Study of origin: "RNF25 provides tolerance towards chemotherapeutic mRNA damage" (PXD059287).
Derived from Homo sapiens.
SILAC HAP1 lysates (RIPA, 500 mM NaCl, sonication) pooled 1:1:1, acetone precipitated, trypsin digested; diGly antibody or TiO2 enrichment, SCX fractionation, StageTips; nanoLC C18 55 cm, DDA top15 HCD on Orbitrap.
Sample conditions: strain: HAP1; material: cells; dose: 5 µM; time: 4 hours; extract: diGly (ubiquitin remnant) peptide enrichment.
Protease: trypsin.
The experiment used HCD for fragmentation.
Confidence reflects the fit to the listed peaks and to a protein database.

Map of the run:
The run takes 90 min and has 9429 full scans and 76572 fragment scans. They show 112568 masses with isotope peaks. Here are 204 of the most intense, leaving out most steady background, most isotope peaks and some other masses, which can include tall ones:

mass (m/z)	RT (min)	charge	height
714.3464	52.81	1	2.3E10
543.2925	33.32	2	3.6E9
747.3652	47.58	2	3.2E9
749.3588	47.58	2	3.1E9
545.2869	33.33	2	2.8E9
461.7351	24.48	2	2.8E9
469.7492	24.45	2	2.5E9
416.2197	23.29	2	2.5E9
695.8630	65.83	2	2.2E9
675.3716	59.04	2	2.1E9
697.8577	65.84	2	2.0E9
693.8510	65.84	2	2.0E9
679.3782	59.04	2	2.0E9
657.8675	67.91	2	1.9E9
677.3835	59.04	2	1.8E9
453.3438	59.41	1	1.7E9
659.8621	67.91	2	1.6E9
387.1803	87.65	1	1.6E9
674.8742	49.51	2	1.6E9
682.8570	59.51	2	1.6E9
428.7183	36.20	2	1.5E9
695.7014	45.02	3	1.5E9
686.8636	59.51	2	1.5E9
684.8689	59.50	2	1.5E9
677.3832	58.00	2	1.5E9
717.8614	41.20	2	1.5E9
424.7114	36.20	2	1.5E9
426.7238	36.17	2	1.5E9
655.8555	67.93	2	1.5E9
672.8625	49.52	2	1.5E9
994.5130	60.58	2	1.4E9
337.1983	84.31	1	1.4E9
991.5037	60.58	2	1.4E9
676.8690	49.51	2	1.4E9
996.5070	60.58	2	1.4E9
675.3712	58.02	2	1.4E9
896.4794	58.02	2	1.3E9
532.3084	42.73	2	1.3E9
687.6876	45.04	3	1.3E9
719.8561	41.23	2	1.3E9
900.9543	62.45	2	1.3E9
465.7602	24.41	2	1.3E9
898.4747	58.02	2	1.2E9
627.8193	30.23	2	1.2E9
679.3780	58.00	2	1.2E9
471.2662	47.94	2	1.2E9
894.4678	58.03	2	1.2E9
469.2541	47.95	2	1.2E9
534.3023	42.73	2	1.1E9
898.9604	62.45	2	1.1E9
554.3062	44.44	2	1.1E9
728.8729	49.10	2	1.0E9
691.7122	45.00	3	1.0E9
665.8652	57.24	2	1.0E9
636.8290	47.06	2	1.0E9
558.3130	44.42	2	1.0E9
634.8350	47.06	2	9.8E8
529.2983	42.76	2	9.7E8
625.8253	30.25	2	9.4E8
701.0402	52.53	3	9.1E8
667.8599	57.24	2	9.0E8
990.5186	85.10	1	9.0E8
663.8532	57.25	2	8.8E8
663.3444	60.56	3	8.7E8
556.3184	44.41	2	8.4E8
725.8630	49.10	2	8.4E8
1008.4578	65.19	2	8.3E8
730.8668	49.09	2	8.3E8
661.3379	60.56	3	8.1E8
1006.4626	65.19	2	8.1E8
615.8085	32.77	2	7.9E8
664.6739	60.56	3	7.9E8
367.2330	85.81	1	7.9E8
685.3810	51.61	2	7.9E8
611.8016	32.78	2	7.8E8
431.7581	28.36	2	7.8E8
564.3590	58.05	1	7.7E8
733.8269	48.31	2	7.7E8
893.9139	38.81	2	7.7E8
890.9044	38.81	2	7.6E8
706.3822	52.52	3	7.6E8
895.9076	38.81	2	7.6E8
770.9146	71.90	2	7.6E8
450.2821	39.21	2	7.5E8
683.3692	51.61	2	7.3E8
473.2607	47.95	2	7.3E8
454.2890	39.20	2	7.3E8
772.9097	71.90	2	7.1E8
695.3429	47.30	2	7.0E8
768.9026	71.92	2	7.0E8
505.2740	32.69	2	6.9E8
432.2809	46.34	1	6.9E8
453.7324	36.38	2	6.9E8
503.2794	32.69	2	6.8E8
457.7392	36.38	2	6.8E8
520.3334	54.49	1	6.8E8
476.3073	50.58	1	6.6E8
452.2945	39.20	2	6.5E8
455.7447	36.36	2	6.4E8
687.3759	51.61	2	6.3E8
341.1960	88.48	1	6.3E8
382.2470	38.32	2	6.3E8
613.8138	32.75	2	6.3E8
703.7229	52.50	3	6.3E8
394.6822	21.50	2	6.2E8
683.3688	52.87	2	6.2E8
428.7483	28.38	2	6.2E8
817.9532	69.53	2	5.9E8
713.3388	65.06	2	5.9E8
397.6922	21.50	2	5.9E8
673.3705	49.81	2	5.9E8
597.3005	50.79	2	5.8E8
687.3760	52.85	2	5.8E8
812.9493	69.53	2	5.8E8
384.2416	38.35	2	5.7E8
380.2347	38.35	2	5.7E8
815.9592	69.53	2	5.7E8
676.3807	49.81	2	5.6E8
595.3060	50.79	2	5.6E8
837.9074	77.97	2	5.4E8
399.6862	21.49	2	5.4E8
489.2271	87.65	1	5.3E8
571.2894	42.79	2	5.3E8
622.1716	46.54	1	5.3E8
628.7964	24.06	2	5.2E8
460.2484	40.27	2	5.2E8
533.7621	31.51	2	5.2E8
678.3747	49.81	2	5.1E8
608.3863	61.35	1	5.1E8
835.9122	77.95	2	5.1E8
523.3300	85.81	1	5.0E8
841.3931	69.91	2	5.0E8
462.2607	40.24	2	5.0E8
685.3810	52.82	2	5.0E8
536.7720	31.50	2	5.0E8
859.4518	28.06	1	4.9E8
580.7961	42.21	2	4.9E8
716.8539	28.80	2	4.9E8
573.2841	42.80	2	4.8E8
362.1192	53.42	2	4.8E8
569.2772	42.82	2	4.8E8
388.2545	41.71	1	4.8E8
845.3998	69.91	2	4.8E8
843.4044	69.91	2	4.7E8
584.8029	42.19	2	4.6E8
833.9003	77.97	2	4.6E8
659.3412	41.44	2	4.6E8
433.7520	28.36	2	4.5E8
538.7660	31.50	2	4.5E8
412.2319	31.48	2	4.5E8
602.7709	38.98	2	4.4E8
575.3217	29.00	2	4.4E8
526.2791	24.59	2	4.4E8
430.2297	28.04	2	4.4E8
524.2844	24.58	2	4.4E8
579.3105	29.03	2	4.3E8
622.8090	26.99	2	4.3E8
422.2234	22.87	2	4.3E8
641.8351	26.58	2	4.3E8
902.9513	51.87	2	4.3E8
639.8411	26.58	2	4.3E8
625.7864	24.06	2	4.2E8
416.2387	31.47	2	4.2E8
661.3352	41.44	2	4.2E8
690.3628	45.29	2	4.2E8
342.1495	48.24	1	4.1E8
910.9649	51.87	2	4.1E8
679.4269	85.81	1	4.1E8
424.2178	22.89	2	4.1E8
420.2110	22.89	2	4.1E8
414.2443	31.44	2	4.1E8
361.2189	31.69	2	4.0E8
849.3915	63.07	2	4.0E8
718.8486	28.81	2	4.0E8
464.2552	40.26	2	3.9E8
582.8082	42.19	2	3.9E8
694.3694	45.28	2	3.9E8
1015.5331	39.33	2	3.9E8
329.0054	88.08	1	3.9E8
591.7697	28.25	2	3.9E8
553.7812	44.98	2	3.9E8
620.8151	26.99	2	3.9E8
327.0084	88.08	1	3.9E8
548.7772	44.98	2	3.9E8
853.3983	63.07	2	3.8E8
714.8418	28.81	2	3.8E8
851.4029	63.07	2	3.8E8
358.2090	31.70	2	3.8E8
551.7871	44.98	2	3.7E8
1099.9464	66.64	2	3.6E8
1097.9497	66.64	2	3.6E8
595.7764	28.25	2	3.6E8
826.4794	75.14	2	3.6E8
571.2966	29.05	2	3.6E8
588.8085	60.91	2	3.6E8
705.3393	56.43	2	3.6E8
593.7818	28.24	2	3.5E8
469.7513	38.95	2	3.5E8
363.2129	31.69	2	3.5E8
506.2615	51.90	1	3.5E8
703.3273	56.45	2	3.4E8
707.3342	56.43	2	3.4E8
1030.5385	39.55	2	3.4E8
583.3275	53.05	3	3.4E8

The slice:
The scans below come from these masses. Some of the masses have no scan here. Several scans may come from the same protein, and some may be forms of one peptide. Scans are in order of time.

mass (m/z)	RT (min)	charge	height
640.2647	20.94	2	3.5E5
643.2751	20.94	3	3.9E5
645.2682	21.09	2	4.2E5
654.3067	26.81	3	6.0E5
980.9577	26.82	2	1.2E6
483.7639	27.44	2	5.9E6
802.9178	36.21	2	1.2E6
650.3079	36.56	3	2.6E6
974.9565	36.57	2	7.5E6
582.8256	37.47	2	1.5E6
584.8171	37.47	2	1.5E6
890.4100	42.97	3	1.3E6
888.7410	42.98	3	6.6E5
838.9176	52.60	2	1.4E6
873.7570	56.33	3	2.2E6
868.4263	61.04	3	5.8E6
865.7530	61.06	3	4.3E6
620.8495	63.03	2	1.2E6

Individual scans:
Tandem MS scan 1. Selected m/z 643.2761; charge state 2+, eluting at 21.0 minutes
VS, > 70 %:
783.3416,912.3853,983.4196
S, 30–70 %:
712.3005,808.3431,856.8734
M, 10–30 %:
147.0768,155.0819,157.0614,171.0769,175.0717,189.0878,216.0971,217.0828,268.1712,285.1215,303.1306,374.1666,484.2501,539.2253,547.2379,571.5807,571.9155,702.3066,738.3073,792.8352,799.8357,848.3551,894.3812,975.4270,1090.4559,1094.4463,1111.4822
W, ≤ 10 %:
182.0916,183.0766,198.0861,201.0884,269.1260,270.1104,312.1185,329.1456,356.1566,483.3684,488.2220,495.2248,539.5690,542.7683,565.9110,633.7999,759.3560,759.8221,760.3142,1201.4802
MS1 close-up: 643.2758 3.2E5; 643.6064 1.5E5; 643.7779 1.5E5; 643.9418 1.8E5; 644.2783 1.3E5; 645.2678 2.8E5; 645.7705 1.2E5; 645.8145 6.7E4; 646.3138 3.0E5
Assignment: SSQAEAC[+125.0477]SESR[+6.0201]
How sure: 0.90
Lower-ranked matches: -
From: Denticleless protein homolog (DTL, Q9NZJ0)
Ions assigned:
147.0768 a2
157.0614 b2-H2O
175.0717 b2
183.0766 int. AE-H2O
189.0878 int. SE-CO
198.0861 int. SQ-H2O
201.0884 int. AE
216.0971 int. SQ
217.0828 int. SE
268.1712 y2
285.1215 b3-H2O
303.1306 b3
329.1456 int. QAE
356.1566 b4-H2O
374.1666 b4
484.2501 y4
547.2379 y9-H2O++
712.3005 y5
783.3416 y6
894.3812 y7-H2O
912.3853 y7
983.4196 y8
1094.4463 y9-NH3
1111.4822 y9

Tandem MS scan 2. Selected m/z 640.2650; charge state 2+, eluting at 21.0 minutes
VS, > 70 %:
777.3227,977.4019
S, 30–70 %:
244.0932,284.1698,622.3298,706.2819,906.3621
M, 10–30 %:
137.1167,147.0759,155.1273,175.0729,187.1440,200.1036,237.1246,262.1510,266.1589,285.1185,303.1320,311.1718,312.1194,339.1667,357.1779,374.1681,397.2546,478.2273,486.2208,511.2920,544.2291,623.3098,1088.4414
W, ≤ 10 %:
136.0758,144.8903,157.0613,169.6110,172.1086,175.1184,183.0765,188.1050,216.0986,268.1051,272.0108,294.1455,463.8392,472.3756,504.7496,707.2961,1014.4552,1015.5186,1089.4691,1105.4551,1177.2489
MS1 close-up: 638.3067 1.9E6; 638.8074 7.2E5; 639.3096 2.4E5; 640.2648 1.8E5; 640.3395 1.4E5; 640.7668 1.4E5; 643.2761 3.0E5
Against scan 1, this peptide measures about 6.02 Da lighter. Shared peaks include that scan's b2, b3 and b4. Moved by the same mass: that scan's y2 to 262.1510, y4 to 478.2273, y5 to 706.2819, y6 to 777.3227, y7 to 906.3621.
Assignment: SSQAEAC[+125.0477]SESR
How sure: 0.90
Lower-ranked matches: -
From: Denticleless protein homolog (DTL, Q9NZJ0)
Ions assigned:
147.0759 a2
157.0613 b2-H2O
172.1086 int. QA-CO
175.0729 b2
175.1184 y1
188.1050 int. SQ-CO
200.1036 int. QA
216.0986 int. SQ
262.1510 y2
285.1185 b3-H2O
303.1320 b3
374.1681 b4
478.2273 y4
544.2291 y9-H2O++
706.2819 y5
777.3227 y6
906.3621 y7
977.4019 y8
1088.4414 y9-NH3
1105.4551 y9

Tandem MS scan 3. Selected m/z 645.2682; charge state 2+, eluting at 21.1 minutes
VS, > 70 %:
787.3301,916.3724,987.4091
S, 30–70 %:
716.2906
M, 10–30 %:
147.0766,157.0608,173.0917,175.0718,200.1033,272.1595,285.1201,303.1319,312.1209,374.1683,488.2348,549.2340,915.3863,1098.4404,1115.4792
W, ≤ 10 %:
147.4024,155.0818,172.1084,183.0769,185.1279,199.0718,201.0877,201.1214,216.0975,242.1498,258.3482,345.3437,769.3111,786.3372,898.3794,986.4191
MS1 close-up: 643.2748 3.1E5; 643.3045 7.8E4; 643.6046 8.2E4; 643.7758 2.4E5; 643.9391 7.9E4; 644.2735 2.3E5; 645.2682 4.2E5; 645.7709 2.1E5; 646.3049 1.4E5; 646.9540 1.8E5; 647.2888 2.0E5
Against scan 2, this peptide measures about 10.01 Da heavier. The peaks in common include scan 2's b2, b3 and b4. Moved by the same mass: that scan's y1 to 185.1279, y2 to 272.1595, y4 to 488.2348, y5 to 716.2906, y6 to 787.3301.
Assignment: SSQAEAC[+125.0477]SESR[+10.0083]
How sure: 0.90
Lower-ranked matches: -
From: Denticleless protein homolog (DTL, Q9NZJ0)
Ions assigned:
147.0766 a2
157.0608 b2-H2O
172.1084 int. QA-CO
173.0917 int. AE-CO
175.0718 b2
183.0769 int. AE-H2O
185.1279 y1
200.1033 int. QA
201.0877 int. AE
216.0975 int. SQ
272.1595 y2
285.1201 b3-H2O
303.1319 b3
374.1683 b4
488.2348 y4
549.2340 y9-H2O++
716.2906 y5
787.3301 y6
916.3724 y7
987.4091 y8
1098.4404 y9-NH3
1115.4792 y9

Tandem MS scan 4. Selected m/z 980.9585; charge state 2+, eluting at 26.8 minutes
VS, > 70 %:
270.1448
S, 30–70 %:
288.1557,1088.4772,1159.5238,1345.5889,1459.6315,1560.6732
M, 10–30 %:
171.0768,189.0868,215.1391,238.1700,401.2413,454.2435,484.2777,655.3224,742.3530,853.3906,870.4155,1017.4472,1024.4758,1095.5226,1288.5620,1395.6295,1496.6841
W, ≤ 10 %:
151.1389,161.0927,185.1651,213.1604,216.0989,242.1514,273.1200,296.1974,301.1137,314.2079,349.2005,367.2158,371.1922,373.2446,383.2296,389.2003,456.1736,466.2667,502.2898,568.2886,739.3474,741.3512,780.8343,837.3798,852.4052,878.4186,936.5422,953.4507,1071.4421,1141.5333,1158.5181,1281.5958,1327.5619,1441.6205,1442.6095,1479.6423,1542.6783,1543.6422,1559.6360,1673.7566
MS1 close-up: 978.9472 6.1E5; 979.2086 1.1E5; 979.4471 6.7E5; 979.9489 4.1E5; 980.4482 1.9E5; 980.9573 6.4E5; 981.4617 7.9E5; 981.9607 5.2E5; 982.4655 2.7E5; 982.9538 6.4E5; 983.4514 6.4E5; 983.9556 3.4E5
Assignment: STVLTNGEAAM(ox)QSSNSESK(+4)
How sure: 0.99
Lower-ranked matches: -
From: ATP-dependent RNA helicase DDX18 (DDX18, Q9NVP1)
Ions assigned:
151.1389 y1
161.0927 a2
171.0768 b2-H2O
185.1651 int. VL-CO
189.0868 b2
213.1604 int. VL
215.1391 int. LT
216.0989 int. TN
238.1700 y2
270.1448 b3-H2O
273.1200 int. TNG
288.1557 b3
296.1974 int. TVL-H2O
301.1137 int. NGE
314.2079 int. TVL
349.2005 y3-H2O
367.2158 y3
373.2446 a4
383.2296 b4-H2O
401.2413 b4
454.2435 y4
484.2777 b5-H2O
502.2898 b5
568.2886 y5
655.3224 y6
742.3530 y7
780.8343 y15++
837.3798 y16++
852.4052 y8-H2O
853.3906 y8-NH3
870.4155 y8
878.4186 y17-NH3++
953.4507 y9-CH4SO
1017.4472 y9
1071.4421 y10-NH3
1088.4772 y10
1095.5226 y11-CH4SO
1159.5238 y11
1281.5958 y13-CH4SO
1288.5620 y12
1327.5619 y13-H2O
1345.5889 y13
1395.6295 y14-CH4SO
1441.6205 y14-H2O
1442.6095 y14-NH3
1459.6315 y14
1496.6841 y15-CH4SO
1542.6783 y15-H2O
1543.6422 y15-NH3
1560.6732 y15
1673.7566 y16

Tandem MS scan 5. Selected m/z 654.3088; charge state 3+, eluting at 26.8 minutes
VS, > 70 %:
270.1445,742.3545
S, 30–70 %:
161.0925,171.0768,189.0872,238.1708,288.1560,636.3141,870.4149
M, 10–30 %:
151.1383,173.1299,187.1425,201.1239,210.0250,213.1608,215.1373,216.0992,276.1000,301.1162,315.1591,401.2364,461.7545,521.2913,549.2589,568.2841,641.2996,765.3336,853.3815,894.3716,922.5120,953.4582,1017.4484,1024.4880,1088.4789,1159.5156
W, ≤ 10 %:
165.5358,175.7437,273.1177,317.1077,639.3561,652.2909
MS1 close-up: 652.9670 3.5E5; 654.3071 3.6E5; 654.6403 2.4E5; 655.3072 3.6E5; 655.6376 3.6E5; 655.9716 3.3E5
Same neutral mass as scan 4, at another charge and at about the same time. Shared peaks include that scan's y1, y2, y5, y7, y8, y9, y10 and y11.
Assignment: STVLTNGEAAM(ox)QSSNSESK(+4)
How sure: 0.99
Lower-ranked matches: -
From: ATP-dependent RNA helicase DDX18 (DDX18, Q9NVP1)
Ions assigned:
151.1383 y1
161.0925 a2
171.0768 b2-H2O
173.1299 int. TV-CO
187.1425 int. LT-CO
189.0872 b2
201.1239 int. TV
213.1608 int. VL
215.1373 int. LT
216.0992 int. TN
238.1708 y2
270.1445 b3-H2O
273.1177 int. TNG
276.1000 int. M(ox)Q
288.1560 b3
301.1162 int. NGE
401.2364 b4
568.2841 y5
742.3545 y7
853.3815 y8-NH3
870.4149 y8
1017.4484 y9
1024.4880 y10-CH4SO
1088.4789 y10
1159.5156 y11

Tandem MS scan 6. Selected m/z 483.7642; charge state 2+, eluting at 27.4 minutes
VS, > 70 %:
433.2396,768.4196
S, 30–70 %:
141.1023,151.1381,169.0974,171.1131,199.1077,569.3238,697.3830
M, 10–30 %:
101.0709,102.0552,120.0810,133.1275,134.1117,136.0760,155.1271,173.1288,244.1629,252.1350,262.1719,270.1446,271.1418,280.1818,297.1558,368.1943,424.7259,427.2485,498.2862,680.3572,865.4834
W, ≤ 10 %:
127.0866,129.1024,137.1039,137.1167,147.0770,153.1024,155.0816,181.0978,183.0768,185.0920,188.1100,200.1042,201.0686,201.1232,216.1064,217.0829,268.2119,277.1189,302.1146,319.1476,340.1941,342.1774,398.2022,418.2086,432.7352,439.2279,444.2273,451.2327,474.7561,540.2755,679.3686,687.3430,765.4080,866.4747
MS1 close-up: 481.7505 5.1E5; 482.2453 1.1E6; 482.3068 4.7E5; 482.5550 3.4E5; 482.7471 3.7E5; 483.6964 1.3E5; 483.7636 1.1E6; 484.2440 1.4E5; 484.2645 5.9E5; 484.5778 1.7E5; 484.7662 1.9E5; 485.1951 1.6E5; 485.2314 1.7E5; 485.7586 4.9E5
Assignment: TPAQAAFEK(+4)
How sure: 0.99
Lower-ranked matches: -
From: Protein FAM32A (FAM32A, Q9Y421)
Ions assigned:
101.0709 imm(Q)
102.0552 imm(E)
120.0810 imm(F)
133.1275 y1-H2O
134.1117 y1-NH3
141.1023 int. PA-CO
151.1381 y1
169.0974 int. PA
171.1131 a2
181.0978 b2-H2O
199.1077 b2
200.1042 int. AQ
252.1350 b3-H2O
262.1719 y2-H2O
270.1446 b3
271.1418 int. AQA
277.1189 int. FE
280.1818 y2
297.1558 int. PAQ
342.1774 int. AQAA
368.1943 int. PAQA
398.2022 b4
418.2086 int. QAAF
424.7259 y8-NH3++
427.2485 y3
433.2396 y8++
439.2279 int. PAQAA
451.2327 b5-H2O
474.7561 p-H2O++
498.2862 y4
540.2755 b6
569.3238 y5
679.3686 y6-H2O
680.3572 y6-NH3
687.3430 b7
697.3830 y6
768.4196 y7

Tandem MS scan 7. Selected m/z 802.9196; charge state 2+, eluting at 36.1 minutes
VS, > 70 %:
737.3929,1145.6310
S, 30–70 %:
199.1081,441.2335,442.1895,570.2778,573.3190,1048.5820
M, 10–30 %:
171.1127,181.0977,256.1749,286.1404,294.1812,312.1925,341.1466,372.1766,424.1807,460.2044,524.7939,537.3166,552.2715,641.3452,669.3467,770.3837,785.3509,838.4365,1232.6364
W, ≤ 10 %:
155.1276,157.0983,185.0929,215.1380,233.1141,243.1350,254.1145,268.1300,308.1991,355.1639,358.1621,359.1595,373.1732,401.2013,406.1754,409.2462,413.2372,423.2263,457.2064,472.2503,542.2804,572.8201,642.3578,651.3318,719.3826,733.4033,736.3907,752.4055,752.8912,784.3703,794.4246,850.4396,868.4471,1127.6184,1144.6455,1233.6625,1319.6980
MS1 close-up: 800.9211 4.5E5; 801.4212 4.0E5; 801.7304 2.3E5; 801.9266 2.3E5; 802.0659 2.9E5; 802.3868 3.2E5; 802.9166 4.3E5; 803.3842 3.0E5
Assignment: TPSSSPPITPPASETK(+8)
How sure: 0.99
Lower-ranked matches: -
From: Denticleless protein homolog (DTL, Q9NZJ0)
Ions assigned:
155.1276 y1
157.0983 int. PS-CO
171.1127 a2
181.0977 b2-H2O
185.0929 int. PS
199.1081 b2
215.1380 int. IT
256.1749 y2
268.1300 b3-H2O
286.1404 b3
294.1812 int. PIT-H2O
308.1991 int. PPI
312.1925 int. PIT
355.1639 b4-H2O
359.1595 int. PSSS
373.1732 b4
409.2462 int. PPIT
442.1895 b5-H2O
460.2044 b5
472.2503 y4
524.7939 y10++
573.3190 y11++
719.3826 y7-H2O
737.3929 y7
838.4365 y8
850.4396 b9-H2O
868.4471 b9
1048.5820 y10
1127.6184 y11-H2O
1145.6310 y11
1319.6980 y13

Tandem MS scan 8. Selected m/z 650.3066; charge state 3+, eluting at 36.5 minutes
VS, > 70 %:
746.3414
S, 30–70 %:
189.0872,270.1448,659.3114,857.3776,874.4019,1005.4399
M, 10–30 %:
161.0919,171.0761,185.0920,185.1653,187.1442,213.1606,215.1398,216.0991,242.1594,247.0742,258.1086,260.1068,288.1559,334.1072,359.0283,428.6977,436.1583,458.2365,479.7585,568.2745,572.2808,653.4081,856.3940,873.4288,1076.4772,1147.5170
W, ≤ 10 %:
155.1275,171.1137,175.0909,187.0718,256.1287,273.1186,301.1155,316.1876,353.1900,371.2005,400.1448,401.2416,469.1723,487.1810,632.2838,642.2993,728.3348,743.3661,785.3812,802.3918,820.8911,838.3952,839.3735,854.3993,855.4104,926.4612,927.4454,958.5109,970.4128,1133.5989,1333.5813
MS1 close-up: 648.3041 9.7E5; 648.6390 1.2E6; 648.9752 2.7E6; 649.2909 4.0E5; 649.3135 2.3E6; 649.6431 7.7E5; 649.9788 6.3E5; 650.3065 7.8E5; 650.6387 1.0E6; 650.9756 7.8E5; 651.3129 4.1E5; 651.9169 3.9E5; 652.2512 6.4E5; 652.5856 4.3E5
Relative to scan 4, this peptide measures about 12.00 Da lighter. Shared peaks include that scan's b2, b3 and b4. Shifted by that mass: scan 4's y9 to 1005.4399, y10 to 1076.4772, y11 to 1147.5170, y13 to 1333.5813.
Assignment: STVLTNGEAAMQSSNSESK(+8)
How sure: 0.99
Lower-ranked matches: -
From: ATP-dependent RNA helicase DDX18 (DDX18, Q9NVP1)
Ions assigned:
155.1275 y1
161.0919 a2
171.0761 b2-H2O
185.1653 int. VL-CO
187.0718 int. GE
187.1442 int. LT-CO
189.0872 b2
213.1606 int. VL
215.1398 int. LT
216.0991 int. TN
242.1594 y2
258.1086 int. GEA
260.1068 int. MQ
270.1448 b3-H2O
273.1186 int. TNG
288.1559 b3
301.1155 int. NGE
353.1900 y3-H2O
371.2005 y3
401.2416 b4
428.6977 y8-H2O++
458.2365 y4
572.2808 y5
659.3114 y6
728.3348 y7-H2O
746.3414 y7
802.3918 b8
857.3776 y8-NH3
873.4288 b9
874.4019 y8
926.4612 b10-H2O
927.4454 b10-NH3
1005.4399 y9
1076.4772 y10
1147.5170 y11
1333.5813 y13

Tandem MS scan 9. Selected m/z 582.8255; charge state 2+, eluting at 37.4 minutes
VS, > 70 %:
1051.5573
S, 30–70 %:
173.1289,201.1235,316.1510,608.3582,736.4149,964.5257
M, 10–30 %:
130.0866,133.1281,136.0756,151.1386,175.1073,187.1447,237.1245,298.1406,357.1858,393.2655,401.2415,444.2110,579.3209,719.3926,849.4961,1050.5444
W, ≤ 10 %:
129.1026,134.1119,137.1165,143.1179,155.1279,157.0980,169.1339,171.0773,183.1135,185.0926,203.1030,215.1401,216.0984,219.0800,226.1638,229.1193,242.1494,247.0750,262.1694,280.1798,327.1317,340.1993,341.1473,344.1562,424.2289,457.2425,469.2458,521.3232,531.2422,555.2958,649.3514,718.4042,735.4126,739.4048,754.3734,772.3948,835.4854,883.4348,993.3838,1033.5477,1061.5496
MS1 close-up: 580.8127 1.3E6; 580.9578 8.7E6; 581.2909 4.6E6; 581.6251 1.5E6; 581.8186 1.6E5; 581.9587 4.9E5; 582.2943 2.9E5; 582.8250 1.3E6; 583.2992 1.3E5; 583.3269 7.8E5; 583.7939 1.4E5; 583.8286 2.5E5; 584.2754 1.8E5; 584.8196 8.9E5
Assignment: ISDIQSQLEK(+4)
How sure: 0.99
Lower-ranked matches: -
From: ATP-dependent RNA helicase DDX18 (DDX18, Q9NVP1)
Ions assigned:
133.1281 y1-H2O
134.1119 y1-NH3
151.1386 y1
173.1289 a2
183.1135 b2-H2O
201.1235 b2
216.0984 int. QS
229.1193 int. DI
242.1494 int. IQ
262.1694 y2-H2O
280.1798 y2
298.1406 b3-H2O
316.1510 b3
344.1562 int. QSQ
393.2655 y3
444.2110 int. SDIQ
457.2425 int. IQSQ
521.3232 y4
608.3582 y5
718.4042 y6-H2O
719.3926 y6-NH3
736.4149 y6
754.3734 b7-H2O
849.4961 y7
964.5257 y8
1033.5477 y9-H2O
1051.5573 y9

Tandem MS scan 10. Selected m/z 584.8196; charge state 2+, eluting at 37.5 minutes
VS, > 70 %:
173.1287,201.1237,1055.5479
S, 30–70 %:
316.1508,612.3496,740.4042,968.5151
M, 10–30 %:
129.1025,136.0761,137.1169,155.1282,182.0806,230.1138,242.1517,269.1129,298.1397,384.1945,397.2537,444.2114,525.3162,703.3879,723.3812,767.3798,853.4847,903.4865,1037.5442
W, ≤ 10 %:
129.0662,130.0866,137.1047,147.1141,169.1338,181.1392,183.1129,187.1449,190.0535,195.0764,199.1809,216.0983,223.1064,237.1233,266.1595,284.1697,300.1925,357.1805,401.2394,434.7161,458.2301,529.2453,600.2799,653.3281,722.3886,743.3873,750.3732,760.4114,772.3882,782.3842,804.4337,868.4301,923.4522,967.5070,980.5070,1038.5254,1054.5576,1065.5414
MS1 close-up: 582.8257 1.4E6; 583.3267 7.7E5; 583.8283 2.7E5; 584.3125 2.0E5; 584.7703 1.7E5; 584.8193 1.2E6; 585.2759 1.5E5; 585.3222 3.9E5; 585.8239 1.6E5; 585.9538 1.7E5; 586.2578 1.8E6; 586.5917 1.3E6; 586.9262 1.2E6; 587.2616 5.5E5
Relative to scan 9, this peptide measures about 3.99 Da heavier. The peaks in common include scan 9's b2 and b3. Moved by the same mass: scan 9's y1 to 155.1282, y2 to 284.1697, y3 to 397.2537, y4 to 525.3162, y5 to 612.3496.
Assignment: ISDIQSQLEK(+8)
How sure: 0.99
Lower-ranked matches: -
From: ATP-dependent RNA helicase DDX18 (DDX18, Q9NVP1)
Ions assigned:
137.1169 y1-H2O
155.1282 y1
173.1287 a2
183.1129 b2-H2O
201.1237 b2
216.0983 int. QS
242.1517 int. IQ
266.1595 y2-H2O
284.1697 y2
298.1397 b3-H2O
316.1508 b3
357.1805 int. DIQ
397.2537 y3
444.2114 int. SDIQ
525.3162 y4
612.3496 y5
722.3886 y6-H2O
723.3812 y6-NH3
740.4042 y6
772.3882 b7
853.4847 y7
968.5151 y8
1037.5442 y9-H2O
1038.5254 y9-NH3
1055.5479 y9

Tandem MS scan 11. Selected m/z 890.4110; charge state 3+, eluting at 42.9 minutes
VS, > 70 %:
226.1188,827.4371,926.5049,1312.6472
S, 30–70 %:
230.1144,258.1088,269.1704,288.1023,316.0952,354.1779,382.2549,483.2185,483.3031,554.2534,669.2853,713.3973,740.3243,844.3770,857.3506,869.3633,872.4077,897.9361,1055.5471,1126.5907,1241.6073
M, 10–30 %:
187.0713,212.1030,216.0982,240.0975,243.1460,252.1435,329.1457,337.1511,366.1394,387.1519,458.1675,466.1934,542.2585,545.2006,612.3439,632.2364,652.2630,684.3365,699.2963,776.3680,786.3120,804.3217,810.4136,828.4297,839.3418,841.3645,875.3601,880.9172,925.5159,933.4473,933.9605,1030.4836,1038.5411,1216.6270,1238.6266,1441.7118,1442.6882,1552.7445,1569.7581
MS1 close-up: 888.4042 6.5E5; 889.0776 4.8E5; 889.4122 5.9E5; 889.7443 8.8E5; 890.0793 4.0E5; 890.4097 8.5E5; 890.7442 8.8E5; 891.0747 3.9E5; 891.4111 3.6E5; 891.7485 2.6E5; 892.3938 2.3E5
Assignment: SC[+125.0477]TQSATAPQQEADAEVNTETLNK[+8.0142]
How sure: 0.90
Lower-ranked matches: -
From: MYND-type zinc finger-containing chromatin reader ZMYND8 (ZMYND8, Q9ULU4)
Ions assigned:
187.0713 int. AD
212.1030 int. TQ-H2O
216.0982 int. QS
226.1188 int. PQ
230.1144 int. TQ
240.0975 int. QE-H2O
252.1435 y2-NH3
258.1088 int. QE
269.1704 y2
288.1023 a2
316.0952 b2
329.1457 int. QEA
354.1779 int. PQQ
382.2549 y3
387.1519 int. EADA
483.2185 int. PQQE
483.3031 y4
545.2006 b4
612.3439 y5
632.2364 b5
669.2853 int. PQQEAD
713.3973 y6
776.3680 y14-H2O++
786.3120 b7-H2O
804.3217 b7
810.4136 y7-NH3
827.4371 y7
857.3506 b8-H2O
875.3601 b8
897.9361 y16++
926.5049 y8
933.4473 y17++
1055.5471 y9
1126.5907 y10
1241.6073 y11
1312.6472 y12
1441.7118 y13
1552.7445 y14-NH3
1569.7581 y14

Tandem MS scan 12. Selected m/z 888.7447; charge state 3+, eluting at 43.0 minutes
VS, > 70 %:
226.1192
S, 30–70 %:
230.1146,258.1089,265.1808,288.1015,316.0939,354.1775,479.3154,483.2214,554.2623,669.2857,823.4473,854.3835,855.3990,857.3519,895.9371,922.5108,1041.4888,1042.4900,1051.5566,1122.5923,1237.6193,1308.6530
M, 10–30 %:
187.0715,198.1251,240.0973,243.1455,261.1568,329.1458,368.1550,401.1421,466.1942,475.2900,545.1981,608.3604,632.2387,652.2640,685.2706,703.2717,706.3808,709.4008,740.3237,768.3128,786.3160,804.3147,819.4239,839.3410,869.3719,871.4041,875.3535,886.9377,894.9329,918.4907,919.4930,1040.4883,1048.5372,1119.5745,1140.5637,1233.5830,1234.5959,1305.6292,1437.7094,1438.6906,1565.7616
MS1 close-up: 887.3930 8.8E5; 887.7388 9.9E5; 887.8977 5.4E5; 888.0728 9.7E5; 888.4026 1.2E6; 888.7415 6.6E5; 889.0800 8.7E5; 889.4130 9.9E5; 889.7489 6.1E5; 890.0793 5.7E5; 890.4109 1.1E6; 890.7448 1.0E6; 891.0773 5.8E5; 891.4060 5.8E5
Assignment: SC[+125.0477]TQSATAPQQEADAEVNTETLNK via the M+3 peak
How sure: 0.90
Lower-ranked matches: -
From: MYND-type zinc finger-containing chromatin reader ZMYND8 (ZMYND8, Q9ULU4)
Ions assigned:
243.1455 y2-H2O
261.1568 y2
288.1015 a2
316.0939 b2
475.2900 y4
545.1981 b4
632.2387 b5
685.2706 b6-H2O
703.2717 b6
786.3160 b7-H2O
804.3147 b7
819.4239 y7
857.3519 b8-H2O
875.3535 b8
918.4907 y8
919.4930 y8 isotope
1233.5830 y11
1234.5959 y11 isotope

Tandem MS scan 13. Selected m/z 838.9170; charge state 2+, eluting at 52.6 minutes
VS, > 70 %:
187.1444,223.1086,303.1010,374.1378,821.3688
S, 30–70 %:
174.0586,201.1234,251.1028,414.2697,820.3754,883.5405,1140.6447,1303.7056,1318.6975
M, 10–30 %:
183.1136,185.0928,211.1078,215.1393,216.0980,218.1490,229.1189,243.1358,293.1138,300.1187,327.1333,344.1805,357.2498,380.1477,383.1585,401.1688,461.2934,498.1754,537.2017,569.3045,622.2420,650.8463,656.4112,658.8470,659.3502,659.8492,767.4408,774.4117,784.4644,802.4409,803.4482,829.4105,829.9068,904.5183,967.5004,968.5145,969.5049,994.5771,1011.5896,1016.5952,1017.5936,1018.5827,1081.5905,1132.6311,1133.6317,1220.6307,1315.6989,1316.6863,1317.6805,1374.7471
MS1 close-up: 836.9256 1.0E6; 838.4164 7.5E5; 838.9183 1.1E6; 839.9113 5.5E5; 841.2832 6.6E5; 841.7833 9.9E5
Assignment: (ac)-MEAYEQVQK(gg)GPLK
How sure: 0.99
Lower-ranked matches: -
From: Protein FAM32A (FAM32A, Q9Y421)
Ions assigned:
174.0586 b1
303.1010 b2
357.2498 y3
374.1378 b3
414.2697 y4
537.2017 b4
656.4112 y5
767.4408 y6-NH3
784.4644 y6
829.9068 p-H2O++
883.5405 y7
994.5771 y8-NH3
1011.5896 y8
1140.6447 y9
1303.7056 y10
1374.7471 y11

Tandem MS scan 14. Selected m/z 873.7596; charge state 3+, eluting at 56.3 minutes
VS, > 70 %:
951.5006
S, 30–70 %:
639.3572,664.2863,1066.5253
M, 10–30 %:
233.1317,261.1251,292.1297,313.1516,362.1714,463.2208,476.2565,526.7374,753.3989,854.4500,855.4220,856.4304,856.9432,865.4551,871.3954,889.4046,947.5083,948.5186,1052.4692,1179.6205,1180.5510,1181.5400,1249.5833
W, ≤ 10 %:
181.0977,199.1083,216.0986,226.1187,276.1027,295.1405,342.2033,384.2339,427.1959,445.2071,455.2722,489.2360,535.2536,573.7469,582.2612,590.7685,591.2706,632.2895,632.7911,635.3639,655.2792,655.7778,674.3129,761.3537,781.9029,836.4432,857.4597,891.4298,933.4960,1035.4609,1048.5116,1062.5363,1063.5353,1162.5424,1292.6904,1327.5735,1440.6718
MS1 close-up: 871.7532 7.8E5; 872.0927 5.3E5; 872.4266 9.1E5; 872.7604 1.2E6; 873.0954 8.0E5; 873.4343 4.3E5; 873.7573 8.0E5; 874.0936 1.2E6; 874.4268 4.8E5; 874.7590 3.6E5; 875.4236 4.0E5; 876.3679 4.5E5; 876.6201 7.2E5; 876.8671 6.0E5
Assignment: TPYTPNSQYQM(ox)LLDPTNPSAGTAK(+8)
How sure: 0.98
Lower-ranked matches: -
From: MYND-type zinc finger-containing chromatin reader ZMYND8 (ZMYND8, Q9ULU4)
Ions assigned:
181.0977 b2-H2O
199.1083 b2
216.0986 int. SQ
261.1251 int. PY
276.1027 int. QM(ox)
292.1297 int. QY
295.1405 int. TPN-H2O
313.1516 int. TPN
342.2033 int. LLD
362.1714 b3
384.2339 y4
427.1959 int. PNSQ
445.2071 b4-H2O
455.2722 y5
463.2208 b4
476.2565 y10++
489.2360 int. M(ox)LLD
639.3572 y7
674.3129 b6
753.3989 y8
761.3537 b7
836.4432 y9-H2O
854.4500 y9
871.3954 b8-H2O
889.4046 b8
933.4960 y10-H2O
951.5006 y10
1048.5116 y11-H2O
1052.4692 b9
1066.5253 y11
1179.6205 y12
1292.6904 y13
1327.5735 b11

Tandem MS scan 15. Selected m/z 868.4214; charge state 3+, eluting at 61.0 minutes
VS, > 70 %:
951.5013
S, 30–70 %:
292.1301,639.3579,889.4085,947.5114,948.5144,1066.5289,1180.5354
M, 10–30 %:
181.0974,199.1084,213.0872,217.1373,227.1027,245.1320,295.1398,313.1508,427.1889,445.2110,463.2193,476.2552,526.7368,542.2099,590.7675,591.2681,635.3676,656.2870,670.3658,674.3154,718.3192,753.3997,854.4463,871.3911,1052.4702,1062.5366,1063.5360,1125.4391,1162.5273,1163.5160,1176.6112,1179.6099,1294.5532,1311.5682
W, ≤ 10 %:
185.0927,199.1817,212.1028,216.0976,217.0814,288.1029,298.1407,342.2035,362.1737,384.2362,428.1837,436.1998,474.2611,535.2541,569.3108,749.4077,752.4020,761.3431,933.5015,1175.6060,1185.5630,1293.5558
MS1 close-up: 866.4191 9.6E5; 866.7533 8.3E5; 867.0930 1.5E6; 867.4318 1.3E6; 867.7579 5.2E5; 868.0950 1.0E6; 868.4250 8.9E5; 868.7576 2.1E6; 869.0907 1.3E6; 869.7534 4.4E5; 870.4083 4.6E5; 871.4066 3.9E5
Relative to scan 14, this peptide measures about 16.01 Da lighter. The peaks in common include that scan's y4, y7, y8, y9, y10, y10++, y11 and y12. Shifted by that mass: scan 14's b11 to 1311.5682.
Assignment: TPYTPNSQYQMLLDPTNPSAGTAK(+8)
How sure: 0.95
Lower-ranked matches: -
From: MYND-type zinc finger-containing chromatin reader ZMYND8 (ZMYND8, Q9ULU4)
Ions assigned:
181.0974 b2-H2O
185.0927 int. PS
199.1084 b2
212.1028 int. PN
213.0872 int. DP
216.0976 int. SQ
217.1373 int. ML-CO
245.1320 int. ML
292.1301 int. QY
295.1398 int. TPN-H2O
313.1508 int. TPN
342.2035 int. LLD
362.1737 b3
384.2362 y4
445.2110 b4-H2O
463.2193 b4
476.2552 y10++
639.3579 y7
674.3154 b6
718.3192 int. PNSQYQ
753.3997 y8
761.3431 b7
854.4463 y9
871.3911 b8-H2O
889.4085 b8
933.5015 y10-H2O
951.5013 y10
1052.4702 b9
1066.5289 y11
1162.5273 b10-H2O
1163.5160 b10-NH3
1179.6099 y12
1180.5354 b10
1293.5558 b11-H2O
1294.5532 b11-NH3
1311.5682 b11

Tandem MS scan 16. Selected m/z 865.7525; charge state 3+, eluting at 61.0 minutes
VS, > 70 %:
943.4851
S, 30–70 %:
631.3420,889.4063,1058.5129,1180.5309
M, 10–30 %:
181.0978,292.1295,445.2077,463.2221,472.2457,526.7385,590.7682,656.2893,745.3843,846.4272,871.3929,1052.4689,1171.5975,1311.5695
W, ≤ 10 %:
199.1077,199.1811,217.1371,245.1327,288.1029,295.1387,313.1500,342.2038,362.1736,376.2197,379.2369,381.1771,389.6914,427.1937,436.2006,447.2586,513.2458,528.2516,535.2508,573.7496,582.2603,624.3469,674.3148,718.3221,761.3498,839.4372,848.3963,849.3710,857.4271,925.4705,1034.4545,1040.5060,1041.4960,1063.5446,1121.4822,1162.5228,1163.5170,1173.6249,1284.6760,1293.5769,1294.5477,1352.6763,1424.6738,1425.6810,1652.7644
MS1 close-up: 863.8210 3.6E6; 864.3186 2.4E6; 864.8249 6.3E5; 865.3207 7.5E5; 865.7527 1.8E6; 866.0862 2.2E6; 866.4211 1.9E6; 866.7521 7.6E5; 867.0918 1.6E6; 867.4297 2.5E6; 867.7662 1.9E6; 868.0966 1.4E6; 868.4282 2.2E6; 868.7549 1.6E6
Compared with scan 15, the neutral mass is about 8.01 Da lighter. The peaks in common include scan 15's b3, b4, b6, b7, b8, b9, b10 and b11. Shifted by that mass: scan 15's y4 to 376.2197, y7 to 631.3420, y8 to 745.3843, y9 to 846.4272, y10 to 943.4851.
Assignment: TPYTPNSQYQMLLDPTNPSAGTAK
How sure: 0.85
Lower-ranked matches: PTYTPNSQYQMLLDPTNPSAGTAK, probability 0.10
From: MYND-type zinc finger-containing chromatin reader ZMYND8 (ZMYND8, Q9ULU4)
Ions assigned for the leading candidate:
181.0978 b2-H2O
199.1077 b2
217.1371 int. ML-CO
245.1327 int. ML
292.1295 int. QY
295.1387 int. TPN-H2O
313.1500 int. TPN
342.2038 int. LLD
362.1736 b3
376.2197 y4
427.1937 int. PNSQ
445.2077 b4-H2O
447.2586 y5
463.2221 b4
472.2457 y10++
631.3420 y7
674.3148 b6
745.3843 y8
761.3498 b7
846.4272 y9
871.3929 b8-H2O
889.4063 b8
925.4705 y10-H2O
943.4851 y10
1034.4545 b9-H2O
1040.5060 y11-H2O
1041.4960 y11-NH3
1052.4689 b9
1058.5129 y11
1162.5228 b10-H2O
1163.5170 b10-H2O isotope
1171.5975 y12
1180.5309 b10
1284.6760 y13
1294.5477 b11-NH3
1311.5695 b11
1652.7644 b14

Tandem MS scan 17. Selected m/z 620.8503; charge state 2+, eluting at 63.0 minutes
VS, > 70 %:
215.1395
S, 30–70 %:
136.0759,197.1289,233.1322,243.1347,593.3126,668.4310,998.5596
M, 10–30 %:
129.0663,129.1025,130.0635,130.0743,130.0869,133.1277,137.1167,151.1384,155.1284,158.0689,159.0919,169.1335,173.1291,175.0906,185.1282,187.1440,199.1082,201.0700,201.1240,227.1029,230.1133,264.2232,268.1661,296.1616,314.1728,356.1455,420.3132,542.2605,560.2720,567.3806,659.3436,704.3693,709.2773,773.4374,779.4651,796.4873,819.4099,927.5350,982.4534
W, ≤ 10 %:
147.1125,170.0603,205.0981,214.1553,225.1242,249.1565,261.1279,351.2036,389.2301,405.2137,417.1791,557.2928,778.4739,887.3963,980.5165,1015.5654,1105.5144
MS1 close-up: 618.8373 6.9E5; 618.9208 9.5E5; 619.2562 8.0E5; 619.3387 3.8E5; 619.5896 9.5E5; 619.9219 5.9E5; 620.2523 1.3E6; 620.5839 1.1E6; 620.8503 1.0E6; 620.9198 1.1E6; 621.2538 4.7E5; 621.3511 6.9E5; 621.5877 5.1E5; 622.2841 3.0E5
Assignment: ELAMQTFGVLK(+4)
How sure: 0.99
Lower-ranked matches: -
From: ATP-dependent RNA helicase DDX18 (DDX18, Q9NVP1)
Ions assigned:
133.1277 y1-H2O
151.1384 y1
215.1395 a2
225.1242 b2-H2O
243.1347 b2
264.2232 y2
296.1616 b3-H2O
314.1728 b3
405.2137 int. TFGV
420.3132 y4
567.3806 y5
668.4310 y6
778.4739 y7-H2O
779.4651 y7-NH3
796.4873 y7
927.5350 y8
998.5596 y9

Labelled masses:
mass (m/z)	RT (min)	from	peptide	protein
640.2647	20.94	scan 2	SSQAEAC[+125.0477]SESR	DTL
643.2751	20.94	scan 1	SSQAEAC[+125.0477]SESR[+6.0201]	DTL
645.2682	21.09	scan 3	SSQAEAC[+125.0477]SESR[+10.0083]	DTL
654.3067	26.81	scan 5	STVLTNGEAAM(ox)QSSNSESK(+4)	DDX18
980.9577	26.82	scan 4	STVLTNGEAAM(ox)QSSNSESK(+4)	DDX18
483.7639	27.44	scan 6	TPAQAAFEK(+4)	FAM32A
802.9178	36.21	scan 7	TPSSSPPITPPASETK(+8)	DTL
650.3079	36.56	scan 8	STVLTNGEAAMQSSNSESK(+8)	DDX18
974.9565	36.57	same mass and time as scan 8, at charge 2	STVLTNGEAAMQSSNSESK(+8)	DDX18
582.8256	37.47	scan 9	ISDIQSQLEK(+4)	DDX18
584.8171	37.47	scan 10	ISDIQSQLEK(+8)	DDX18
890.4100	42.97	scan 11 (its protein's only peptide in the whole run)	SC[+125.0477]TQSATAPQQEADAEVNTETLNK[+8.0142]	ZMYND8 (rests on one peptide)
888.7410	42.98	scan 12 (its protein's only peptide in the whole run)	SC[+125.0477]TQSATAPQQEADAEVNTETLNK via the M+3 peak	ZMYND8 (rests on one peptide)
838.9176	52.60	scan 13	(ac)-MEAYEQVQK(gg)GPLK	FAM32A
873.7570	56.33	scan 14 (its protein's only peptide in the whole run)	TPYTPNSQYQM(ox)LLDPTNPSAGTAK(+8)	ZMYND8 (rests on one peptide)
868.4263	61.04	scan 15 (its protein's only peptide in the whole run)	TPYTPNSQYQMLLDPTNPSAGTAK(+8)	ZMYND8 (rests on one peptide)
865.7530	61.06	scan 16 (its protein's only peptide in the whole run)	TPYTPNSQYQMLLDPTNPSAGTAK	ZMYND8 (rests on one peptide)
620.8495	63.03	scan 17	ELAMQTFGVLK(+4)	DDX18

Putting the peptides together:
- Scans 1, 2, 3 and 7: 2 peptides of Denticleless protein homolog (DTL, Q9NZJ0). These scans cover residues 508-523 and 538-548 of its 730 residues.
- Scans 4, 5, 8, 9, 10 and 17: 3 peptides of ATP-dependent RNA helicase DDX18 (DDX18, Q9NVP1). These scans cover residues 90-108, 262-272 and 558-567 of its 670 residues.
- Scans 6 and 13: 2 peptides of Protein FAM32A (FAM32A, Q9Y421). These scans cover residues 1-13 and 59-67 of its 112 residues.
- Scans 11, 12, 14, 15 and 16: 2 peptides of MYND-type zinc finger-containing chromatin reader ZMYND8 (ZMYND8, Q9ULU4). These scans cover residues 367-390 and 1061-1084 of its 1186 residues.